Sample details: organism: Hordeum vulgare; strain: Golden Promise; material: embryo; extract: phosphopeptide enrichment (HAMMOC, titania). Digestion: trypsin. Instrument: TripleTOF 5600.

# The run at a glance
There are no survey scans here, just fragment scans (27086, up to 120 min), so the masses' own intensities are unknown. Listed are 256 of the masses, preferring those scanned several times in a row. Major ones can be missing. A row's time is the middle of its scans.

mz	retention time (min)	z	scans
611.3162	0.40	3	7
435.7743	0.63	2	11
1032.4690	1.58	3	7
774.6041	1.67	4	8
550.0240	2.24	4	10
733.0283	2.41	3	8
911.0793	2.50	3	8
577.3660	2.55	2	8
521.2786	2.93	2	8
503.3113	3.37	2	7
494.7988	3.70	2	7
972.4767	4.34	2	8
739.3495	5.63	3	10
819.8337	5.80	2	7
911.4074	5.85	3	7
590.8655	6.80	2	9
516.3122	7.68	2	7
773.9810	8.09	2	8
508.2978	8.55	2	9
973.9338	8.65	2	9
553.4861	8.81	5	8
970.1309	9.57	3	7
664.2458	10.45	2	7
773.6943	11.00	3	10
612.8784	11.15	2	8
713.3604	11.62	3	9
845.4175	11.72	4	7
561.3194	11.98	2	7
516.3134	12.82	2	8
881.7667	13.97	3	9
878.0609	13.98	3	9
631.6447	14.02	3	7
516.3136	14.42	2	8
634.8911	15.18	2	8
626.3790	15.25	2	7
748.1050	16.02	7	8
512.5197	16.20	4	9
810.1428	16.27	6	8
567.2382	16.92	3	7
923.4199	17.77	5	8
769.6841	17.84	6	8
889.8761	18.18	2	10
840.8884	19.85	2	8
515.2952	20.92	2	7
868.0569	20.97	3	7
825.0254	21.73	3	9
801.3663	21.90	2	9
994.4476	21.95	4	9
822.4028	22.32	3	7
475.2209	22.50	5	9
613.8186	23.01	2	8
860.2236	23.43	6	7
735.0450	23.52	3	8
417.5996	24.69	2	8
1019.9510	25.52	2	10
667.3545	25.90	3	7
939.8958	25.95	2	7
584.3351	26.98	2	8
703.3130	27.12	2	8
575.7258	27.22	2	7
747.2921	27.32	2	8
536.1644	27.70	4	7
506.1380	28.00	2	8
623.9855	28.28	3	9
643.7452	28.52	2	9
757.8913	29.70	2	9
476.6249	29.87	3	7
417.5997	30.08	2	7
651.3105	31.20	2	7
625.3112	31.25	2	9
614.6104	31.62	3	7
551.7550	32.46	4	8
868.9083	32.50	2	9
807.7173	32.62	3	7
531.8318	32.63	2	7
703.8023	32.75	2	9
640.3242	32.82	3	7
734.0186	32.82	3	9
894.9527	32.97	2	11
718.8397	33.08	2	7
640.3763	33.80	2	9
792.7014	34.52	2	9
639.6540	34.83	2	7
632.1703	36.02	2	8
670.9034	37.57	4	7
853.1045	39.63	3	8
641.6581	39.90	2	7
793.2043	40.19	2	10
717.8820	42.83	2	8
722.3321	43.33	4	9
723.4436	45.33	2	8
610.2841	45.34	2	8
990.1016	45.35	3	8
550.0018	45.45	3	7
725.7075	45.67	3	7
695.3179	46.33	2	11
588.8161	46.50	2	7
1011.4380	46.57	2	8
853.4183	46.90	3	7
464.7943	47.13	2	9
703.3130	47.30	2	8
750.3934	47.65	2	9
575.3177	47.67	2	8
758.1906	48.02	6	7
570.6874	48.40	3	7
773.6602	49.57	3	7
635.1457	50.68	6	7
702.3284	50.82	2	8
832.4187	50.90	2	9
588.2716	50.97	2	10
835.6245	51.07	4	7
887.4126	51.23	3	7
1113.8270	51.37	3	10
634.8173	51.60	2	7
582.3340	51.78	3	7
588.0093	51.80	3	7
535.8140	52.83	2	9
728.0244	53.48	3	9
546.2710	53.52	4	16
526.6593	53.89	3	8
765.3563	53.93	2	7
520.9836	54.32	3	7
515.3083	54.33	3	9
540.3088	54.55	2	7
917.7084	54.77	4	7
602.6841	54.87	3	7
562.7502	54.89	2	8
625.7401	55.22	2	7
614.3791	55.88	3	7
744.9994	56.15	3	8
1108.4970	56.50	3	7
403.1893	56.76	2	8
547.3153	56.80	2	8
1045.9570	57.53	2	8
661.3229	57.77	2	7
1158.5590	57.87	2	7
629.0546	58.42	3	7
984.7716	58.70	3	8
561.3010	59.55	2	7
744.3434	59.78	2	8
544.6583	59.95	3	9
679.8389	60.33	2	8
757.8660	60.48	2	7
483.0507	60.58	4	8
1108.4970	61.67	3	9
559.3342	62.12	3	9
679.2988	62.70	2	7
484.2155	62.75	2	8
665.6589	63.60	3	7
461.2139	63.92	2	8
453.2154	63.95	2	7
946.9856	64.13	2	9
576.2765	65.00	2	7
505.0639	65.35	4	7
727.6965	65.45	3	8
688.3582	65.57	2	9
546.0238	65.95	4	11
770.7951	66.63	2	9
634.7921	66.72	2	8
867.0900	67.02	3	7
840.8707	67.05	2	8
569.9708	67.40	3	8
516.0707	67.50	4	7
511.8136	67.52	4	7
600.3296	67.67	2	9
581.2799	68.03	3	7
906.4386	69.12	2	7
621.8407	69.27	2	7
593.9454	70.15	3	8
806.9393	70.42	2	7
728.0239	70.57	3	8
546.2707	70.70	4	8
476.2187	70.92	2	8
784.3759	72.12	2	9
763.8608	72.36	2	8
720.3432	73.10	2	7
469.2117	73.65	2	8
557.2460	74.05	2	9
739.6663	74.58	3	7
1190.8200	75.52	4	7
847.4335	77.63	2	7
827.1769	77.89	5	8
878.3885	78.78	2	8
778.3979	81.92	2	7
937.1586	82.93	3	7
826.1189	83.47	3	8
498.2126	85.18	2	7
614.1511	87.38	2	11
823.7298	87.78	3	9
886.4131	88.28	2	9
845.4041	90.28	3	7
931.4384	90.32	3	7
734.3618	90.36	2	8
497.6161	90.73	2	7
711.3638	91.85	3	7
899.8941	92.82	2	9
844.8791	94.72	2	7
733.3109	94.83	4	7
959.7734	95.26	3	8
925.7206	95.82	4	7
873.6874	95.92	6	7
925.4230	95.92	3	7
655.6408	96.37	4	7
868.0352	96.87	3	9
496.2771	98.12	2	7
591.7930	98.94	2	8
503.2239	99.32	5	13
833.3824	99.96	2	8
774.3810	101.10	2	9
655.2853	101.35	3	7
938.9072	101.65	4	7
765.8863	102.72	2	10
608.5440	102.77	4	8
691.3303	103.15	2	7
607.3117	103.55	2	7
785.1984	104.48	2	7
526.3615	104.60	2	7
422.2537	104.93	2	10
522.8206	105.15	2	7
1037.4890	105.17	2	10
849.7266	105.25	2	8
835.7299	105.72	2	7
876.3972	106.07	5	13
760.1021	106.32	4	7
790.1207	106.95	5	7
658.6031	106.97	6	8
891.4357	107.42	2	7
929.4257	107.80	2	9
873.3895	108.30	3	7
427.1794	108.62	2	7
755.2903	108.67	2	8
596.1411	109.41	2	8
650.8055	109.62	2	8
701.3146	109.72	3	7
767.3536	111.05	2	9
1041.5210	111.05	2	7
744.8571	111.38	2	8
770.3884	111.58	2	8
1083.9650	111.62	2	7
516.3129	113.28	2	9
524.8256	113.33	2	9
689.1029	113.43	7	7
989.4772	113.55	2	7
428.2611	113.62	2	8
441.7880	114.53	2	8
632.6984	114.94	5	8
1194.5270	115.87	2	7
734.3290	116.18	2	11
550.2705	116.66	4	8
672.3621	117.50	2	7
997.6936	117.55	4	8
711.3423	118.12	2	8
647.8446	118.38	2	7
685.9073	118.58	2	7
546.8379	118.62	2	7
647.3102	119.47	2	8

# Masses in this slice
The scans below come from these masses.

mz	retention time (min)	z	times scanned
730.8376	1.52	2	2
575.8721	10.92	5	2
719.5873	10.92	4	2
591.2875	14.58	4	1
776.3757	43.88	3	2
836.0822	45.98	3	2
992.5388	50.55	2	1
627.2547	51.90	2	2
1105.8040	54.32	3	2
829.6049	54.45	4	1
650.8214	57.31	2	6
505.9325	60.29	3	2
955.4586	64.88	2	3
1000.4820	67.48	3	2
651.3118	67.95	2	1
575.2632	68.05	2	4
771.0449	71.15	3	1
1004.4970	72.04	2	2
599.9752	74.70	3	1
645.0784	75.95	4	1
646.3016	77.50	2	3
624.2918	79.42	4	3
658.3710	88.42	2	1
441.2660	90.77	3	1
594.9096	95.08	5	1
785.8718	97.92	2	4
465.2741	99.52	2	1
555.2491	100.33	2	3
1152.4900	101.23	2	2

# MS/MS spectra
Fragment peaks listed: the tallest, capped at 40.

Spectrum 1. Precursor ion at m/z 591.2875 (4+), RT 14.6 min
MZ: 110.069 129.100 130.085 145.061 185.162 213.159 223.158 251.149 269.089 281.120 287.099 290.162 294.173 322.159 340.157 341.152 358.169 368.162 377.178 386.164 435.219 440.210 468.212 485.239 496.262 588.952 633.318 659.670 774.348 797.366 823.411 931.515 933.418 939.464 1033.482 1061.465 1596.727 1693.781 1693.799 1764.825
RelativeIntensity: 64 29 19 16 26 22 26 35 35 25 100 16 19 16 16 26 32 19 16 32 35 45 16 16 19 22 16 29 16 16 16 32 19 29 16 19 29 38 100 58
Annotation: 110.069: imm(H); 130.085: y1-NH3; 145.061: a2; 269.089: b3-H2O; 287.099: b3; 368.162: b4-H2O; 386.164: b4; 468.212: b5-NH3; 485.239: b5; 496.262: y3; 588.952: y14+++; 633.318: y4; 659.670: y16+++; 939.464: y15++; 1596.727: y12; 1693.781: y13; 1764.825: y14
Best candidate: DGNVVLAPSNPRDEHQHW[Oxidation]FK [uncertain, 40%]

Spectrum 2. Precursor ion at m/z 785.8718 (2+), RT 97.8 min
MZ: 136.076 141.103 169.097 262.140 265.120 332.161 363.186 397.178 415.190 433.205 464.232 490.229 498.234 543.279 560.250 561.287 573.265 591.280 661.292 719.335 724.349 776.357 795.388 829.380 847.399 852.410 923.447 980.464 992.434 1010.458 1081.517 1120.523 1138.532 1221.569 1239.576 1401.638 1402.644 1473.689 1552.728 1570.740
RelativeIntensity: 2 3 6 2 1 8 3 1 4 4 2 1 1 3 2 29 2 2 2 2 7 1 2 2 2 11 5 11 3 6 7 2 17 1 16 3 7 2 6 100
Annotation: 136.076: imm(Y); 141.103: a2; 169.097: b2; 262.140: y2; 265.120: internal YT; 332.161: b3; 363.186: y3; 433.205: b4; 464.232: y4; 490.229: b5; 543.279: y5-H2O; 561.287: y5; 573.265: b6-H2O; 591.280: b6; 719.335: b8; 724.349: y6; 776.357: b9; 795.388: y7; 829.380: b10-H2O; 847.399: b10; 852.410: y8; 923.447: y9; 980.464: y10; 992.434: b11-H2O; 1010.458: b11; 1081.517: y11; 1120.523: y12-H2O; 1138.532: y12; 1221.569: y13-H2O; 1239.576: y13; 1402.644: y14; 1473.689: y15; 1570.740: precursor
Best candidate: PAYTGTGAGAYPTTDK [secure, 99%]

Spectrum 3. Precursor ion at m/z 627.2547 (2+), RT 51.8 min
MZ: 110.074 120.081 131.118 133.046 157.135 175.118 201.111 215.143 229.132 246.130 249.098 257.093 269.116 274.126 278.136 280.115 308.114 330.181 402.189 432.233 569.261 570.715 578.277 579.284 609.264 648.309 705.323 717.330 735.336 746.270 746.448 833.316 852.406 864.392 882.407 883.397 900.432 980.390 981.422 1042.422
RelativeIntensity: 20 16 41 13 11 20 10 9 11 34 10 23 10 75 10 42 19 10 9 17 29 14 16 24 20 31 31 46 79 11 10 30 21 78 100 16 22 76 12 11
Annotation: 120.081: imm(F); 175.118: y1; 246.130: a2; 274.126: b2; 570.715: y8++; 578.277: precursor-H3PO4++; 579.284: y4; 648.309: y5-H3PO4; 735.336: y6-H3PO4; 833.316: y6; 882.407: y7-H3PO4; 980.390: y7; 981.422: b8-H3PO4; 1042.422: y8-H3PO4
Best candidate: LC[Carbamidomethyl]FSS[Phospho]FQER [probable, 95%]

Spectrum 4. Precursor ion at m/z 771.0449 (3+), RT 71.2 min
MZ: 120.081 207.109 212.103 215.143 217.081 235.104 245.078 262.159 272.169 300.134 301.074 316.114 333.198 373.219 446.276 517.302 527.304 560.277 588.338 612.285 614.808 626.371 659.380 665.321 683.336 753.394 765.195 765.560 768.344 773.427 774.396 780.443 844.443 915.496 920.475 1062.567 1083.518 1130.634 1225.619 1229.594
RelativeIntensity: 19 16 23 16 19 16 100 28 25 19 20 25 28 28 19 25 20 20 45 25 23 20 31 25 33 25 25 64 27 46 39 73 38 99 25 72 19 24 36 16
Annotation: 212.103: internal GPG; 272.169: y2; 373.219: y3; 517.302: y11-H3PO4++; 612.285: internal PNPMAT; 614.808: y12++; 626.371: y6; 665.321: y13++; 683.336: b6; 780.443: y8; 1083.518: b10; 1130.634: y12-H3PO4
Best candidate: EIQTPNPMATPLAS[Phospho]PGPGVTPR [probable, 90%]
Likely co-fragmented peptide: DEAYFAANAAALASR, charge 2, m/z 770.87; its peaks: 245.078: b2; 316.114: b3; 659.380: y7; 773.427: y8; 915.496: y10; 1062.567: y11

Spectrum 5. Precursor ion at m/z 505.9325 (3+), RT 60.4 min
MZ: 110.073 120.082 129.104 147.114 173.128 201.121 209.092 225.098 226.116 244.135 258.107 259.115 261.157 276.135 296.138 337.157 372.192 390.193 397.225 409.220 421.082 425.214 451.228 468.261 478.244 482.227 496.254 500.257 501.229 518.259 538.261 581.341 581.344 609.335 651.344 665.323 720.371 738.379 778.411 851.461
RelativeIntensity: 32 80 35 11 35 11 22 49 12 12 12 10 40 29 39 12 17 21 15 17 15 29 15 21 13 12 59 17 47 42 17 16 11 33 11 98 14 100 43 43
Annotation: 110.073: imm(H); 120.082: imm(F); 129.104: y1-H2O; 147.114: y1; 173.128: a2; 201.121: b2; 225.098: internal SH; 258.107: internal QE; 261.157: y2; 276.135: internal FQ; 372.192: y3-H2O; 390.193: y3; 409.220: internal LSHA; 425.214: b4; 451.228: internal HALE; 478.244: b5-H2O; 496.254: b5; 500.257: precursor-NH3+++; 501.229: y4-NH3; 518.259: y4; 581.341: a6; 609.335: b6; 665.323: y5; 720.371: b7-H2O; 738.379: b7; 778.411: y6; 851.461: b8
Best candidate: SLSHALEIFQENK [secure, 99%]

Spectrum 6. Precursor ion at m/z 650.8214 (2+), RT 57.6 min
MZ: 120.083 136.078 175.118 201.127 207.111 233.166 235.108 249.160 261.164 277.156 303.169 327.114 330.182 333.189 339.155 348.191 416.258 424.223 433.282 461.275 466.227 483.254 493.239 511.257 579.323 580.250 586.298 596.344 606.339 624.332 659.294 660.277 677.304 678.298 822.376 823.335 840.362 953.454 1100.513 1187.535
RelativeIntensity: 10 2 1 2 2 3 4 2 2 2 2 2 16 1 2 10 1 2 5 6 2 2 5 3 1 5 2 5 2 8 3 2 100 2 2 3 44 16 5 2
Annotation: 120.083: imm(F); 136.078: imm(Y); 175.118: y1; 201.127: b2; 207.111: internal SF-CO; 235.108: internal SF; 249.160: internal LY-CO; 277.156: internal LY; 330.182: b3-H2O; 333.189: y3; 339.155: y6++; 348.191: b3; 424.223: internal FLY; 433.282: a4; 461.275: b4; 511.257: internal SFLY; 580.250: y5; 596.344: a5; 606.339: b5-H2O; 624.332: b5; 659.294: y6-H2O; 660.277: y6-NH3; 677.304: y6; 823.335: y7-NH3; 840.362: y7; 953.454: y8; 1100.513: y9; 1187.535: y10
Best candidate: LSFLYPSC[Carbamidomethyl]TGR [secure, 99%]

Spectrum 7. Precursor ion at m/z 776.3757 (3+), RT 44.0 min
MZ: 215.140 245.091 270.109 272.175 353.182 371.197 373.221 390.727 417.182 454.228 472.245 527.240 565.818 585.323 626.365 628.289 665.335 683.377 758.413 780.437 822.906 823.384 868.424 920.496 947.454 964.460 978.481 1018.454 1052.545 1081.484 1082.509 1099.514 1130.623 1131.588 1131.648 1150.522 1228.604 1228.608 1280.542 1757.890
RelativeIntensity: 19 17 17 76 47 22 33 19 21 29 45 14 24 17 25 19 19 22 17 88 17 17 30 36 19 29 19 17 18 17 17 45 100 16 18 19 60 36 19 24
Compared with scan 4, this peptide measures about 15.99 Da heavier. Shared peaks include that scan's y2, y3, y6, y8 and y13++. Moved by the same mass: that scan's b10 to 1099.514.
Annotation: 215.140: a2; 272.175: y2; 353.182: b3-H2O; 371.197: b3; 373.221: y3; 390.727: y8++; 417.182: internal PM[Oxidation]AT; 454.228: b4-H2O; 472.245: b4; 565.818: y12-H3PO4++; 626.365: y6; 665.335: y13++; 683.377: y7; 780.437: y8; 822.906: y16++; 920.496: y10-H3PO4; 947.454: y9; 1018.454: y10; 1081.484: b10-H2O; 1082.509: b10-NH3; 1099.514: b10; 1130.623: y12-H3PO4; 1228.608: y12; 1757.890: y18-H3PO4
Best candidate: EIQTPNPM[Oxidation]ATPLAS[Phospho]PGPGVTPR [secure, 99%]

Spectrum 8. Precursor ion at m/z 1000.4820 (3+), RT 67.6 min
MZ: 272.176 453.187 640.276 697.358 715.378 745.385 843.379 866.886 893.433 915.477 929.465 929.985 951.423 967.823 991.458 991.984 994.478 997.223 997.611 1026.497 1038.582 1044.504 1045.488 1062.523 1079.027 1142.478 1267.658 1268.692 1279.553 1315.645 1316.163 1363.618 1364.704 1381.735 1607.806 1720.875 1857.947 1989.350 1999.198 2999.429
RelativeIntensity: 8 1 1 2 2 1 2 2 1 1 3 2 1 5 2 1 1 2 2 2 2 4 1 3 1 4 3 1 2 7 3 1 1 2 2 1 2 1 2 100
Annotation: 272.176: y2; 453.187: y3; 640.276: y11++; 697.358: b6-H2O; 715.378: b6; 745.385: y7-H3PO4; 843.379: y7; 866.886: y15++; 929.465: b17++; 967.823: precursor-H3PO4+++; 994.478: precursor-H2O+++; 1038.582: b9; 1044.504: y10-H3PO4; 1079.027: b20++; 1142.478: y10; 1267.658: b12; 1279.553: y11; 1315.645: b25-H3PO4++; 1364.704: b13-NH3; 1607.806: b15; 1720.875: b16; 1857.947: b17; 2999.429: precursor
Best candidate: LRESQTPLLGGDNPELHPSDFSGVT[Phospho]PR [probable, 85%]

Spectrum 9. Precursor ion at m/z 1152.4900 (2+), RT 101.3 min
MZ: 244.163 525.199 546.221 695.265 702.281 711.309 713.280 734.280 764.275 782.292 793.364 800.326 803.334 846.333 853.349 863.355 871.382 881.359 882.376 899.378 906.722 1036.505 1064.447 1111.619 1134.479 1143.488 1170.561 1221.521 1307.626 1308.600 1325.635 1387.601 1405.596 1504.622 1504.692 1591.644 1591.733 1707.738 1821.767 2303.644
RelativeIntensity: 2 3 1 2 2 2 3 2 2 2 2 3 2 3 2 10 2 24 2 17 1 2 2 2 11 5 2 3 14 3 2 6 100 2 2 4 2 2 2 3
Annotation: 244.163: y2; 525.199: internal FFDD; 695.265: b6-H2O; 702.281: y6; 713.280: b6; 782.292: b7-H2O; 803.334: y7; 871.382: a8; 881.359: b8-H2O; 899.378: b8; 1036.505: y10-H3PO4; 1134.479: y10; 1143.488: precursor-H2O++; 1221.521: y11; 1307.626: y13-H3PO4; 1387.601: y13-H2O; 1405.596: y13; 1504.692: y14; 1591.733: y15; 1821.767: y17
Best candidate: STFFDDSVPSSPAYTSGFS[Phospho]PK [favoured, 75%]; STFFDDSVPSSPAYTS[Phospho]GFSPK [outside chance, 15%]
The peaks do not settle the modification site.

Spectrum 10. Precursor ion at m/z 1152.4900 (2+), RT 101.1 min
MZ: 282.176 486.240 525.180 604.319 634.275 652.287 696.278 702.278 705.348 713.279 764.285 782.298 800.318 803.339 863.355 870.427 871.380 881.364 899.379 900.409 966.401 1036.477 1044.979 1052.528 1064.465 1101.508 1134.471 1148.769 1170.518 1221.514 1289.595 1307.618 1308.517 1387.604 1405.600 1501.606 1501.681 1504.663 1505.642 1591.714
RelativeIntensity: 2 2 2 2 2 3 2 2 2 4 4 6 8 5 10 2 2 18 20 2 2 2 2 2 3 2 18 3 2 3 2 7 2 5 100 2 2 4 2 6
Annotation: 604.319: y6-H3PO4; 702.278: y6; 705.348: y7-H3PO4; 713.279: b6; 782.298: b7-H2O; 800.318: b7; 803.339: y7; 871.380: a8; 881.364: b8-H2O; 899.379: b8; 966.401: y8; 1134.471: y10; 1221.514: y11; 1307.618: y13-H3PO4; 1387.604: y13-H2O; 1405.600: y13; 1504.663: y14; 1591.714: y15
Best candidate: STFFDDSVPSSPAYTSGFS[Phospho]PK [favoured, 80%]; STFFDDSVPSSPAYTS[Phospho]GFSPK [outside chance, 10%]
The peaks do not settle the modification site.

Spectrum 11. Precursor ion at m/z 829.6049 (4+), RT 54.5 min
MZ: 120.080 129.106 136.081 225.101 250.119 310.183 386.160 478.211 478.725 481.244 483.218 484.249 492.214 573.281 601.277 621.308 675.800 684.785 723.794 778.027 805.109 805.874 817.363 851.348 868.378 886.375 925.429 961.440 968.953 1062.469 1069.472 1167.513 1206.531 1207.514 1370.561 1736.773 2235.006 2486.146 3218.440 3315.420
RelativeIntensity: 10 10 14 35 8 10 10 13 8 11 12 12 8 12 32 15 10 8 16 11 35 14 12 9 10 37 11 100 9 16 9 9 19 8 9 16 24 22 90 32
Annotation: 120.080: imm(F); 225.101: b2; 310.183: y2; 478.211: internal PENH; 481.244: internal IGYF; 484.249: y4; 492.214: b10-H3PO4++; 573.281: a6; 601.277: b6; 621.308: y5; 684.785: b14-H3PO4++; 778.027: y21+++; 805.109: precursor-H3PO4++++; 817.363: b8; 886.375: b9-H3PO4; 925.429: y16++; 961.440: y8; 968.953: y17++; 1062.469: y9; 1069.472: y19++; 1167.513: b12-H3PO4; 1206.531: y11; 1736.773: y15; 2235.006: y20; 3315.420: precursor
Best candidate: SHYGGVSES[Phospho]PPSNSIGYFYGSTPENHSSYK [probable, 95%]

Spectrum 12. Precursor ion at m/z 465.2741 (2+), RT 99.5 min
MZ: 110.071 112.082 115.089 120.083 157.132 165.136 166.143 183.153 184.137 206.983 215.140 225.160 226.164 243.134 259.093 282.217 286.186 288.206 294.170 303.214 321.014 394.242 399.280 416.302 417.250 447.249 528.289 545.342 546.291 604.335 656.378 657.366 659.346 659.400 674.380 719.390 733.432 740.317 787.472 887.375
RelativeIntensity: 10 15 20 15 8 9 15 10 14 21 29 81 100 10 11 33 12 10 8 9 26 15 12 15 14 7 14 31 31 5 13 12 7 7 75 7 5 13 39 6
Annotation: 286.186: y2-NH3; 303.214: y2; 394.242: y6++; 416.302: y3; 545.342: y4; 656.378: y5-H2O; 657.366: y5-NH3; 674.380: y5; 787.472: y6
Best candidate: AALEELRK [secure, 99%]

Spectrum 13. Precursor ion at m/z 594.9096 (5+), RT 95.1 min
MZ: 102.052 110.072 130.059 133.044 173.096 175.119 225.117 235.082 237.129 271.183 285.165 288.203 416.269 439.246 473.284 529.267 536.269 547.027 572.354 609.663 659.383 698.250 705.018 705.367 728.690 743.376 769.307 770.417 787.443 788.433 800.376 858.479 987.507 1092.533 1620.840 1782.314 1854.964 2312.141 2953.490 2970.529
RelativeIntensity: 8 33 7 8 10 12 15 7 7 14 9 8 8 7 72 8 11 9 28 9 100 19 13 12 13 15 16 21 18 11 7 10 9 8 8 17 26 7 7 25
Annotation: 110.072: imm(H); 175.119: y1; 285.165: b2; 288.203: y2; 416.269: y3; 473.284: y4; 536.269: b4; 572.354: y5; 659.383: y6; 705.018: b17+++; 728.690: b18+++; 770.417: y7-NH3; 787.443: y7; 800.376: b6; 858.479: y8; 987.507: y9; 1092.533: b18++; 1620.840: b13; 1854.964: b15; 2312.141: b19; 2970.529: precursor
Best candidate: RQNHTYRPNRPLSPHEEAQSVGQLR [secure, 99%]

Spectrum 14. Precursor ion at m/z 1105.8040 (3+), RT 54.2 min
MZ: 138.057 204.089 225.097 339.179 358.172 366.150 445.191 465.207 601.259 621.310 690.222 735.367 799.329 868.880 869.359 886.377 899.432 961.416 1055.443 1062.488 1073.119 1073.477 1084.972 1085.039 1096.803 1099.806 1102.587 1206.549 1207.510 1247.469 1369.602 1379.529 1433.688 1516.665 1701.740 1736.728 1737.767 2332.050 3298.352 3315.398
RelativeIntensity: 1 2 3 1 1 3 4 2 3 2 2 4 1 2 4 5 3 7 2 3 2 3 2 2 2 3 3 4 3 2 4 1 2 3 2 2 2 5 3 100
The same neutral mass as scan 11, in a different charge state and at about the same time. Shared peaks include scan 11's b2, y5, y9 and y11.
Annotation: 225.097: b2; 445.191: b4; 621.310: y5; 799.329: b8-H2O; 868.880: y15++; 886.377: b9-H3PO4; 1055.443: b19++; 1062.488: y9; 1099.806: precursor-H2O+++; 1206.549: y11; 1247.469: b12-H2O; 1369.602: y12; 1379.529: b13; 1516.665: y13; 1701.740: b17-H3PO4; 1736.728: y15; 2332.050: y21; 3315.398: precursor
Best candidate: SHYGGVSES[Phospho]PPSNSIGYFYGSTPENHSSYK [uncertain, 60%]; SHYGGVS[Phospho]ESPPSNSIGYFYGSTPENHSSYK [outside chance, 25%]
The peaks do not settle the modification site.

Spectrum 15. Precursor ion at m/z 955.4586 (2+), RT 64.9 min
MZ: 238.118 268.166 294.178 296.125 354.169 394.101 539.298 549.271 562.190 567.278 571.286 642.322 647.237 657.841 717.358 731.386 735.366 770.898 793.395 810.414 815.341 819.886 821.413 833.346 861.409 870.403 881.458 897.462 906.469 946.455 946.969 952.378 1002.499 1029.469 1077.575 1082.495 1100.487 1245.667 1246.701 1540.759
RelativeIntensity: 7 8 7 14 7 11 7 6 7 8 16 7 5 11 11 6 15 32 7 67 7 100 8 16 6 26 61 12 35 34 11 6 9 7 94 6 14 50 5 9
Annotation: 268.166: internal APV; 294.178: y2; 394.101: internal PES[Phospho]; 539.298: y10++; 562.190: internal PES[Phospho]PA; 567.278: b6-H3PO4; 571.286: y4; 642.322: y5; 647.237: b6-H2O; 657.841: y13-H3PO4++; 735.366: b8-H3PO4; 770.898: y15-H3PO4++; 793.395: y7-NH3; 810.414: y7; 815.341: b8-H2O; 819.886: y15++; 821.413: y16-H3PO4++; 833.346: b8; 861.409: y16-H2O++; 870.403: y16++; 881.458: y8; 906.469: precursor-H3PO4++; 946.455: precursor-H2O++; 1029.469: b10; 1077.575: y10; 1082.495: b11-H2O; 1100.487: b11; 1245.667: y12; 1540.759: y15-H3PO4
Best candidate: VATPES[Phospho]PAPVAPAANYFK [secure, 99%]

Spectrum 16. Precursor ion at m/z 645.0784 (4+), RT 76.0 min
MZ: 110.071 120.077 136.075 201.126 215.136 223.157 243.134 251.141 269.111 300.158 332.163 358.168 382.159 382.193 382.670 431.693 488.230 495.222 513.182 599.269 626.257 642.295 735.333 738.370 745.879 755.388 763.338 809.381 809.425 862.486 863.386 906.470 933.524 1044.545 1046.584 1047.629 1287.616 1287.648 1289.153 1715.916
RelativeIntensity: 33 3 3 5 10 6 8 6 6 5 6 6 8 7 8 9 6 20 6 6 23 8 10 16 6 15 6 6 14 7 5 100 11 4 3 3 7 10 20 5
Annotation: 110.071: imm(H); 136.075: imm(Y); 223.157: a2; 243.134: internal IE; 358.168: y3-NH3; 382.159: b6++; 431.693: b7++; 488.230: b8++; 495.222: b4; 626.257: b5; 738.370: y6; 809.425: y7; 906.470: y8; 1287.648: y11; 1289.153: precursor++; 1715.916: y15
Best candidate: HIEDMHVLITTPFHPAYVTAER [probable, 90%]

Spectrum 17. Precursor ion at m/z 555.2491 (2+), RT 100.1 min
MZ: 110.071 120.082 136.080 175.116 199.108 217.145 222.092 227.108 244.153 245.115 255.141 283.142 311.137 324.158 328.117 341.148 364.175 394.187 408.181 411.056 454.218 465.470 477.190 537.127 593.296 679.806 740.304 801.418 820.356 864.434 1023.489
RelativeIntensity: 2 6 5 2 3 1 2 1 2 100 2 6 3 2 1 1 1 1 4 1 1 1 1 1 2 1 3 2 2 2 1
Annotation: no assignments
Best candidate: none found

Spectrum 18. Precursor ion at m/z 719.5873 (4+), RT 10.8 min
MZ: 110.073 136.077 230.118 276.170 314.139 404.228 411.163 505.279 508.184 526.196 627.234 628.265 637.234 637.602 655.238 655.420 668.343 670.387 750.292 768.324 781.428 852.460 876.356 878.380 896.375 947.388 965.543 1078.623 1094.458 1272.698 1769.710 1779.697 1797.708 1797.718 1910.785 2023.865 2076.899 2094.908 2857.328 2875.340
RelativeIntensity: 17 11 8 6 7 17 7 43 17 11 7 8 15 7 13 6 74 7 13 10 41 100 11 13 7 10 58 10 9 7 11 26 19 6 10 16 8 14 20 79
Annotation: 110.073: imm(H); 136.077: imm(Y); 276.170: y2; 404.228: y3; 411.163: internal GSHE; 505.279: y4; 508.184: b5-H2O; 526.196: b5; 637.602: b17+++; 655.238: b6; 668.343: y5; 750.292: b7-H2O; 768.324: b7; 781.428: y6; 852.460: y7; 878.380: b8-H2O; 896.375: b8; 947.388: b17-NH3++; 965.543: y8; 1078.623: y9; 1094.458: b10-H2O; 1272.698: y11; 1769.710: a16; 1779.697: b16-H2O; 1797.708: b16; 1910.785: b17; 2023.865: b18; 2076.899: b19-H2O; 2094.908: b19; 2875.340: precursor
Best candidate: EDGSHELQSEC[Carbamidomethyl]GHHGHILALYTQTR [secure, 99%]

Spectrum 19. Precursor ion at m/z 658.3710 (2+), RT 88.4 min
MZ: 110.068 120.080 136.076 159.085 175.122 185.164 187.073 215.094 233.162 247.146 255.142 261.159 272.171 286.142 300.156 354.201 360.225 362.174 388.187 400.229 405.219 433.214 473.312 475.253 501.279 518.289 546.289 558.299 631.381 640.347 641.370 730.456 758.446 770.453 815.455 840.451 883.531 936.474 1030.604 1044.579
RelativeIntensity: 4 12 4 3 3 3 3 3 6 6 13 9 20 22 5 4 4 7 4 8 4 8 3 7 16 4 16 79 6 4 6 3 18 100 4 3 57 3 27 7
Annotation: 120.080: imm(F); 175.122: y1; 187.073: b2; 247.146: internal VF; 255.142: y2-NH3; 261.159: internal FL; 272.171: y2; 286.142: b3; 362.174: internal DVF; 400.229: y3; 433.214: b4; 473.312: internal VFLL; 475.253: internal DVFL; 501.279: y4; 546.289: b5; 558.299: y5; 640.347: y6-NH3; 641.370: b6-H2O; 730.456: a7; 758.446: b7; 770.453: y7; 815.455: b8; 883.531: y8; 1030.604: y9; 1044.579: b10
Best candidate: ADVFLLVGTQPR [secure, 99%]

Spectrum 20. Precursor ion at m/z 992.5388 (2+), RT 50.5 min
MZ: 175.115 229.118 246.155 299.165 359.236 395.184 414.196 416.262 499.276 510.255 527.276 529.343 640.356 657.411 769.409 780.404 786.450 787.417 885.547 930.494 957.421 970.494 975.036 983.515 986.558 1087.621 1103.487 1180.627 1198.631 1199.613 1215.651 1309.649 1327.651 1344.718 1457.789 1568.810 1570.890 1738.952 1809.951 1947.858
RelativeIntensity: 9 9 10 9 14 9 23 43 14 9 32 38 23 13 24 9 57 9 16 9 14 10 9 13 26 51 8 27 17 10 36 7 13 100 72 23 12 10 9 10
Annotation: 229.118: b2; 246.155: y2; 359.236: y3; 414.196: b4; 416.262: y4; 510.255: b5-NH3; 527.276: b5; 529.343: y5; 640.356: b6; 657.411: y6; 769.409: b7; 786.450: y7; 983.515: precursor-H2O++; 986.558: y9; 1087.621: y10; 1180.627: b11-H2O; 1198.631: b11; 1215.651: y11; 1309.649: b12-H2O; 1327.651: b12; 1344.718: y12; 1457.789: y13; 1568.810: b14; 1570.890: y14; 1738.952: b16; 1809.951: b17
Best candidate: DLGQLIEQTTVEQLGIAR [secure, 99%]

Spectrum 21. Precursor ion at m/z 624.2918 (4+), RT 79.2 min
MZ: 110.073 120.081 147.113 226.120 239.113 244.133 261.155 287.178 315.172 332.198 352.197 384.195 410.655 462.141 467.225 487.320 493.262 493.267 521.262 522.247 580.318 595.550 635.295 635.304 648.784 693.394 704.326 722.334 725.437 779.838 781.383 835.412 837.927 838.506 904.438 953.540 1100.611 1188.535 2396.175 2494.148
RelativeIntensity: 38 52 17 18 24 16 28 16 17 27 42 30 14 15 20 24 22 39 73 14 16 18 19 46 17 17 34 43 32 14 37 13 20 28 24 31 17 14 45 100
Annotation: 110.073: imm(H); 120.081: imm(F); 147.113: y1; 239.113: internal TH; 244.133: y2-NH3; 261.155: y2; 287.178: a3; 315.172: b3; 352.197: internal LTH; 384.195: b4-H3PO4; 410.655: b7++; 467.225: internal DLTH; 487.320: y4; 521.262: y14+++; 635.304: b6-H3PO4; 648.784: b13-H3PO4++; 722.334: b7-H3PO4; 725.437: y6; 779.838: b15-H3PO4++; 781.383: y14++; 835.412: b8-H3PO4; 837.927: y15++; 838.506: y7; 953.540: y8; 1100.611: y9
Best candidate: RSAS[Phospho]HNSLSGSDDFDLTHLLNK [favoured, 75%]; RS[Phospho]ASHNSLSGSDDFDLTHLLNK [outside chance, 20%]
The peaks do not settle the modification site.

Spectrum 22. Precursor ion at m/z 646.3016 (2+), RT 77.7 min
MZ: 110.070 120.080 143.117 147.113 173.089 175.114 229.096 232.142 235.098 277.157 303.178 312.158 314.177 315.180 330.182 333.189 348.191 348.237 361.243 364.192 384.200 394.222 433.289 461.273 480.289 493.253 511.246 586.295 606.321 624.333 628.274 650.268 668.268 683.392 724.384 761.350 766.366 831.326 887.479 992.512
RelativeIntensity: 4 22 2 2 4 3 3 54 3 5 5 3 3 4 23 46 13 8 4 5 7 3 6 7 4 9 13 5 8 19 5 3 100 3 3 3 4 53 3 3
Against scan 6, this peptide measures about 9.04 Da lighter. Shared peaks include that scan's b3, b4, b5 and y3. Shifted by that mass: scan 6's y6 to 668.268, y7 to 831.326.
Annotation: 120.080: imm(F); 232.142: y2; 315.180: y3-H2O; 330.182: b3-H2O; 333.189: y3; 348.191: b3; 461.273: b4; 606.321: b5-H2O; 624.333: b5; 650.268: y6-H2O; 668.268: y6; 831.326: y7
Best candidate: LSFLYPSC[Trioxidation]TGR [probable, 85%]

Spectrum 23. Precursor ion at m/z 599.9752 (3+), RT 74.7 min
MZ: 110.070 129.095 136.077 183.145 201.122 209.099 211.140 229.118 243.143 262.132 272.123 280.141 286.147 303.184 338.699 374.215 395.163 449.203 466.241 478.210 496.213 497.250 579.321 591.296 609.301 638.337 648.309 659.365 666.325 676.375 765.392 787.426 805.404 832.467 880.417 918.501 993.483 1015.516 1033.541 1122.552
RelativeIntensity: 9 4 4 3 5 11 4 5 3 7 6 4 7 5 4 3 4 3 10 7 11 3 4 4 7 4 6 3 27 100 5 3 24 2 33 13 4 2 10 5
Annotation: 110.070: imm(H); 136.077: imm(Y); 201.122: internal DL-CO; 209.099: b2; 229.118: internal DL; 262.132: b3-H2O; 272.123: internal GVD; 280.141: b3; 286.147: y2-NH3; 338.699: y5++; 395.163: b4; 466.241: y3; 478.210: b5-H2O; 496.213: b5; 497.250: b10++; 579.321: y4; 591.296: b6-H2O; 609.301: b6; 648.309: b7-H2O; 666.325: b7; 676.375: y5; 765.392: b8; 805.404: y6; 880.417: b9; 918.501: y7; 993.483: b10; 1015.516: y8-H2O; 1033.541: y8; 1122.552: b11
Best candidate: HAADTLGVDLEPLYQR [secure, 99%]

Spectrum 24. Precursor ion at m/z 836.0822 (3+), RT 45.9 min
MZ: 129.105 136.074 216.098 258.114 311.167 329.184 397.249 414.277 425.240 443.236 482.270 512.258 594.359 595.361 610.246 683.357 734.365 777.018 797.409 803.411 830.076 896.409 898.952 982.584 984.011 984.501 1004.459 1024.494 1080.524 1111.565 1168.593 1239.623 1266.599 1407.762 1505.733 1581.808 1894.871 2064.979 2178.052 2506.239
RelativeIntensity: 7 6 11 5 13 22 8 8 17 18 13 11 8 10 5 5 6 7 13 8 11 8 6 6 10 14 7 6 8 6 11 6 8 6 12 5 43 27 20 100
Annotation: 216.098: b2; 311.167: b3-H2O; 329.184: b3; 425.240: b4-NH3; 443.236: y4; 482.270: b5-NH3; 512.258: y5-H3PO4; 594.359: b6-H2O; 610.246: y5; 803.411: precursor-H3PO4+++; 830.076: precursor-H2O+++; 896.409: y8; 898.952: y19-H3PO4++; 984.011: y21-H3PO4++; 984.501: b10-NH3; 1004.459: y20++; 1024.494: y21-NH3++; 1080.524: y10; 1111.565: y11-H3PO4; 1168.593: y12-H3PO4; 1239.623: y13-H3PO4; 1266.599: y12; 1505.733: y15; 1581.808: y17-H3PO4; 1894.871: y19; 2064.979: y21; 2178.052: y22; 2506.239: precursor
Best candidate: QSLIGISQSSPAAGEALSAKS[Phospho]PNGR [secure, 98%]

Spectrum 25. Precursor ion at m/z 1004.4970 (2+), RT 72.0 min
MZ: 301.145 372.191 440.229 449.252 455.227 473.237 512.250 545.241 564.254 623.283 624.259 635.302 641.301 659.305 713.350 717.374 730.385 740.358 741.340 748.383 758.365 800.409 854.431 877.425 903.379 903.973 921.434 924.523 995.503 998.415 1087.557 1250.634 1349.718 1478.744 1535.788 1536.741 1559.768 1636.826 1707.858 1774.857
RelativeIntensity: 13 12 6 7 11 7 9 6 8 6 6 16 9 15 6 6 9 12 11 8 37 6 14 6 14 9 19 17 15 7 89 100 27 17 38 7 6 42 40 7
Annotation: 301.145: b3; 372.191: b4; 455.227: b5-H2O; 473.237: b5; 512.250: b6-H2O; 564.254: y6; 635.302: y7; 641.301: b7-H2O; 659.305: b7; 730.385: y8-H2O; 740.358: b8-H2O; 741.340: b8-NH3; 748.383: y8; 758.365: b8; 854.431: y17++; 877.425: y9; 903.973: y18++; 921.434: b9; 995.503: precursor-H2O++; 1087.557: y11; 1250.634: y12; 1349.718: y13; 1478.744: y14; 1535.788: y15; 1559.768: b15; 1636.826: y16; 1707.858: y17; 1774.857: b18
Best candidate: NSVATGEVYPLELADSGASK [secure, 99%]

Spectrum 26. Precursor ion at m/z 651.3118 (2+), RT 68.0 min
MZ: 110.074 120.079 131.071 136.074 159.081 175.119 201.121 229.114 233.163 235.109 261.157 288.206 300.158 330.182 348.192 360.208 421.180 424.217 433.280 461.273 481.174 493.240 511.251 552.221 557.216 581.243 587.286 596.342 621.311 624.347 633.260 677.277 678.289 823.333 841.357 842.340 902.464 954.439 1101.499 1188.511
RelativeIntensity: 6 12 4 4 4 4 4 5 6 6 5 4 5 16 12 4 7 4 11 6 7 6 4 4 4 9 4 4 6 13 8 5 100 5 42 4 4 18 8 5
Annotation: no assignments
Best candidate: unassigned

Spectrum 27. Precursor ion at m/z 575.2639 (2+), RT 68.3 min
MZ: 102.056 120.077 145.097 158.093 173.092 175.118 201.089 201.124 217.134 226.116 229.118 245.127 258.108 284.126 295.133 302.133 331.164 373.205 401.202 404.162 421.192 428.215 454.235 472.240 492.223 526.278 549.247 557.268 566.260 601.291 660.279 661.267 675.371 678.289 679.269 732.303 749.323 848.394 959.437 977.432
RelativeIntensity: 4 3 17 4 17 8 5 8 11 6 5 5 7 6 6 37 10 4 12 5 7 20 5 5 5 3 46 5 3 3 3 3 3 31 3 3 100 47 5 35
Annotation: 102.056: imm(E); 145.097: a2; 158.093: y1-NH3; 173.092: b2; 175.118: y1; 201.089: internal AE; 201.124: internal EV-CO; 229.118: internal EV; 258.108: internal AEG; 284.126: b3-H2O; 302.133: b3; 373.205: a4; 401.202: b4; 404.162: y3-NH3; 421.192: y3; 454.235: b5-H2O; 472.240: b5; 492.223: y4; 549.247: y5; 566.260: precursor-H2O++; 601.291: b6; 660.279: y6-H2O; 661.267: y6-NH3; 678.289: y6; 732.303: y7-NH3; 749.323: y7; 848.394: y8; 959.437: y9-H2O; 977.432: y9
Best candidate: TAEVAEGAMDR [secure, 99%]

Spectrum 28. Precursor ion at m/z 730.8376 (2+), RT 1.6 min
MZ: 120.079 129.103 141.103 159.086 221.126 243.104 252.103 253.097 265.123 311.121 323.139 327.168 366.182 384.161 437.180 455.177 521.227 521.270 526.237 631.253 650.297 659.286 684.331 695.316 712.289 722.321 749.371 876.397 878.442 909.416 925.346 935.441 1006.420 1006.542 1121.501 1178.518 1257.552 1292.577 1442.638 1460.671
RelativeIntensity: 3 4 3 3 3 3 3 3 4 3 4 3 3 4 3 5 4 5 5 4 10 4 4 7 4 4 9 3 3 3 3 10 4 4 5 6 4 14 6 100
Annotation: 129.103: y1-H2O; 141.103: a2; 323.139: b4-NH3; 366.182: y7-H2O++; 437.180: b5-H2O; 650.297: y6; 695.316: y13++; 722.321: precursor-NH3++; 749.371: y7; 935.441: y8; 1121.501: y10; 1178.518: y11; 1257.552: b12; 1292.577: y12
Best candidate: APNGDAWVETTDGK [secure, 99%]

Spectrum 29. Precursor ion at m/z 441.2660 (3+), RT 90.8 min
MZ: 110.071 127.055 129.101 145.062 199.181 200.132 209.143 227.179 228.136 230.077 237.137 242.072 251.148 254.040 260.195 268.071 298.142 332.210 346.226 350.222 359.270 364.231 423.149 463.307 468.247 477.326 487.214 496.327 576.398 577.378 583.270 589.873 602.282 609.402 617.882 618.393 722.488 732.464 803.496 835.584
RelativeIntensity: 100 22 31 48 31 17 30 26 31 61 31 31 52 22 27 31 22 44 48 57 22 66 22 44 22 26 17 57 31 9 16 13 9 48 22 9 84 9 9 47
Annotation: 110.071: imm(H); 129.101: y1-H2O; 145.062: b2; 260.195: y2; 350.222: internal LHV; 359.270: y3; 463.307: internal LLHV; 487.214: b5; 496.327: y4; 583.270: b6-NH3; 609.402: y5; 617.882: y11++; 722.488: y6; 835.584: y7
Best candidate: SGDNLLLLHVLK [secure, 99%]

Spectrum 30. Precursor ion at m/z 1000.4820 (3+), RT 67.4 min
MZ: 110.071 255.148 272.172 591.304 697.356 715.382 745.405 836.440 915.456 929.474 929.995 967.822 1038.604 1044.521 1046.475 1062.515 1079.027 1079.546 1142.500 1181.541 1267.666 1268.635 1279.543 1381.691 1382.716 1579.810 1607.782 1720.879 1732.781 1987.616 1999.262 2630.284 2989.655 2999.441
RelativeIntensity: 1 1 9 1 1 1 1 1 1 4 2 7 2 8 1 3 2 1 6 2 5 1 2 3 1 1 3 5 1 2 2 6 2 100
Same precursor as scan 8 and at about the same time. Shared peaks include that scan's b12, b15, b16, b17++, b20++, y2, y10 and y11.
Annotation: 110.071: imm(H); 255.148: y2-NH3; 272.172: y2; 697.356: b6-H2O; 715.382: b6; 745.405: y7-H3PO4; 929.474: b17++; 967.822: precursor-H3PO4+++; 1038.604: b9; 1044.521: y10-H3PO4; 1079.027: b20++; 1142.500: y10; 1267.666: b12; 1279.543: y11; 1381.691: b13; 1579.810: a15; 1607.782: b15; 1720.879: b16; 1732.781: y15; 2630.284: b25-H3PO4; 2999.441: precursor
Best candidate: LRESQTPLLGGDNPELHPSDFSGVT[Phospho]PR [favoured, 65%]; LRESQTPLLGGDNPELHPSDFS[Phospho]GVTPR [outside chance, 20%]
The peaks do not settle the modification site.

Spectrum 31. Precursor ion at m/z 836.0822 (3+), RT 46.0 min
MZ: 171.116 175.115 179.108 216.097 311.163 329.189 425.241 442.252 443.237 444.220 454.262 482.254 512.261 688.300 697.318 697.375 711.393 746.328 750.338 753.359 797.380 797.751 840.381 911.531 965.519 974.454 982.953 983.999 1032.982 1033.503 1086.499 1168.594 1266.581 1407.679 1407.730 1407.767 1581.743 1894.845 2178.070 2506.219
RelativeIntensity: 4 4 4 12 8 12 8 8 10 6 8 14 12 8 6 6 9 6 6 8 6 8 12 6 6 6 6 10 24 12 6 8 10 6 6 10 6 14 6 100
The same precursor as scan 24 and at about the same time. Recurring here: scan 24's b2, y4, y12, y19 and y22.
Annotation: 216.097: b2; 425.241: b4-NH3; 443.237: y4; 482.254: b5-NH3; 512.261: y5-H3PO4; 711.393: y7-H3PO4; 753.359: y15++; 840.381: y17++; 983.999: y21-H3PO4++; 1032.982: y21++; 1168.594: y12-H3PO4; 1266.581: y12; 1407.730: y15-H3PO4; 1894.845: y19; 2178.070: y22; 2506.219: precursor
Best candidate: QSLIGISQSSPAAGEALSAKS[Phospho]PNGR [probable, 90%]

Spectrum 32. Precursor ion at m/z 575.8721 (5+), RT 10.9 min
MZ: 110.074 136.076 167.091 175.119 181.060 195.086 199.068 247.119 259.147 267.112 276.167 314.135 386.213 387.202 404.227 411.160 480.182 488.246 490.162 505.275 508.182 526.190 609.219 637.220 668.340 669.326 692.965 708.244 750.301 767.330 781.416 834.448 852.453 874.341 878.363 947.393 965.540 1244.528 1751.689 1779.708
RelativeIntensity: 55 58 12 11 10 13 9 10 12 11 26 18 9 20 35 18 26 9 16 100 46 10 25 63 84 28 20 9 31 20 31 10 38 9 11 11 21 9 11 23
Same neutral mass as scan 18, at another charge and at about the same time. Shared peaks include that scan's b5, y2, y3, y4, y5, y6, y7 and y8.
Annotation: 110.074: imm(H); 136.076: imm(Y); 167.091: internal GH-CO; 175.119: y1; 195.086: internal GH; 267.112: internal HE; 276.167: y2; 386.213: y3-H2O; 387.202: y3-NH3; 404.227: y3; 411.160: internal GSHE; 488.246: y4-NH3; 505.275: y4; 508.182: b5-H2O; 526.190: b5; 637.220: b6-H2O; 668.340: y5; 750.301: b7-H2O; 781.416: y6; 834.448: y7-H2O; 852.453: y7; 878.363: b8-H2O; 947.393: b17-NH3++; 965.540: y8; 1779.708: b16-H2O
Best candidate: EDGSHELQSEC[Carbamidomethyl]GHHGHILALYTQTR [probable, 90%]

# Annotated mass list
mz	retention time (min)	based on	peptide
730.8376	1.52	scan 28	APNGDAWVETTDGK
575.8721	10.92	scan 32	EDGSHELQSEC[Carbamidomethyl]GHHGHILALYTQTR
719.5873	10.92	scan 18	EDGSHELQSEC[Carbamidomethyl]GHHGHILALYTQTR
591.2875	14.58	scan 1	DGNVVLAPSNPRDEHQHW[Oxidation]FK (only a guess)
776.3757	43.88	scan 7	EIQTPNPM[Oxidation]ATPLAS[Phospho]PGPGVTPR
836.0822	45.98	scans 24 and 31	QSLIGISQSSPAAGEALSAKS[Phospho]PNGR
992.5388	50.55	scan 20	DLGQLIEQTTVEQLGIAR
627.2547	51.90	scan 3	LC[Carbamidomethyl]FSS[Phospho]FQER
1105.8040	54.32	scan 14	SHYGGVSES[Phospho]PPSNSIGYFYGSTPENHSSYK (site uncertain)
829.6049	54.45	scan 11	SHYGGVSES[Phospho]PPSNSIGYFYGSTPENHSSYK
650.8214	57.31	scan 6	LSFLYPSC[Carbamidomethyl]TGR
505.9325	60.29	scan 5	SLSHALEIFQENK
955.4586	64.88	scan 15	VATPES[Phospho]PAPVAPAANYFK
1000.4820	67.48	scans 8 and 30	LRESQTPLLGGDNPELHPSDFSGVT[Phospho]PR
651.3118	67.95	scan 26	unknown
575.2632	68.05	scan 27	TAEVAEGAMDR
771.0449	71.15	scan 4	EIQTPNPMATPLAS[Phospho]PGPGVTPR
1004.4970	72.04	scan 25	NSVATGEVYPLELADSGASK
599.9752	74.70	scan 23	HAADTLGVDLEPLYQR
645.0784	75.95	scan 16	HIEDMHVLITTPFHPAYVTAER
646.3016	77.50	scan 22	LSFLYPSC[Trioxidation]TGR
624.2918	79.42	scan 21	RSAS[Phospho]HNSLSGSDDFDLTHLLNK (site uncertain)
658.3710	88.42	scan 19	ADVFLLVGTQPR
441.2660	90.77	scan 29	SGDNLLLLHVLK
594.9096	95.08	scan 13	RQNHTYRPNRPLSPHEEAQSVGQLR
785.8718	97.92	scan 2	PAYTGTGAGAYPTTDK
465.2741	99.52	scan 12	AALEELRK
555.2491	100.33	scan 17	unknown
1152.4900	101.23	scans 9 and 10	STFFDDSVPSSPAYTSGFS[Phospho]PK (site uncertain)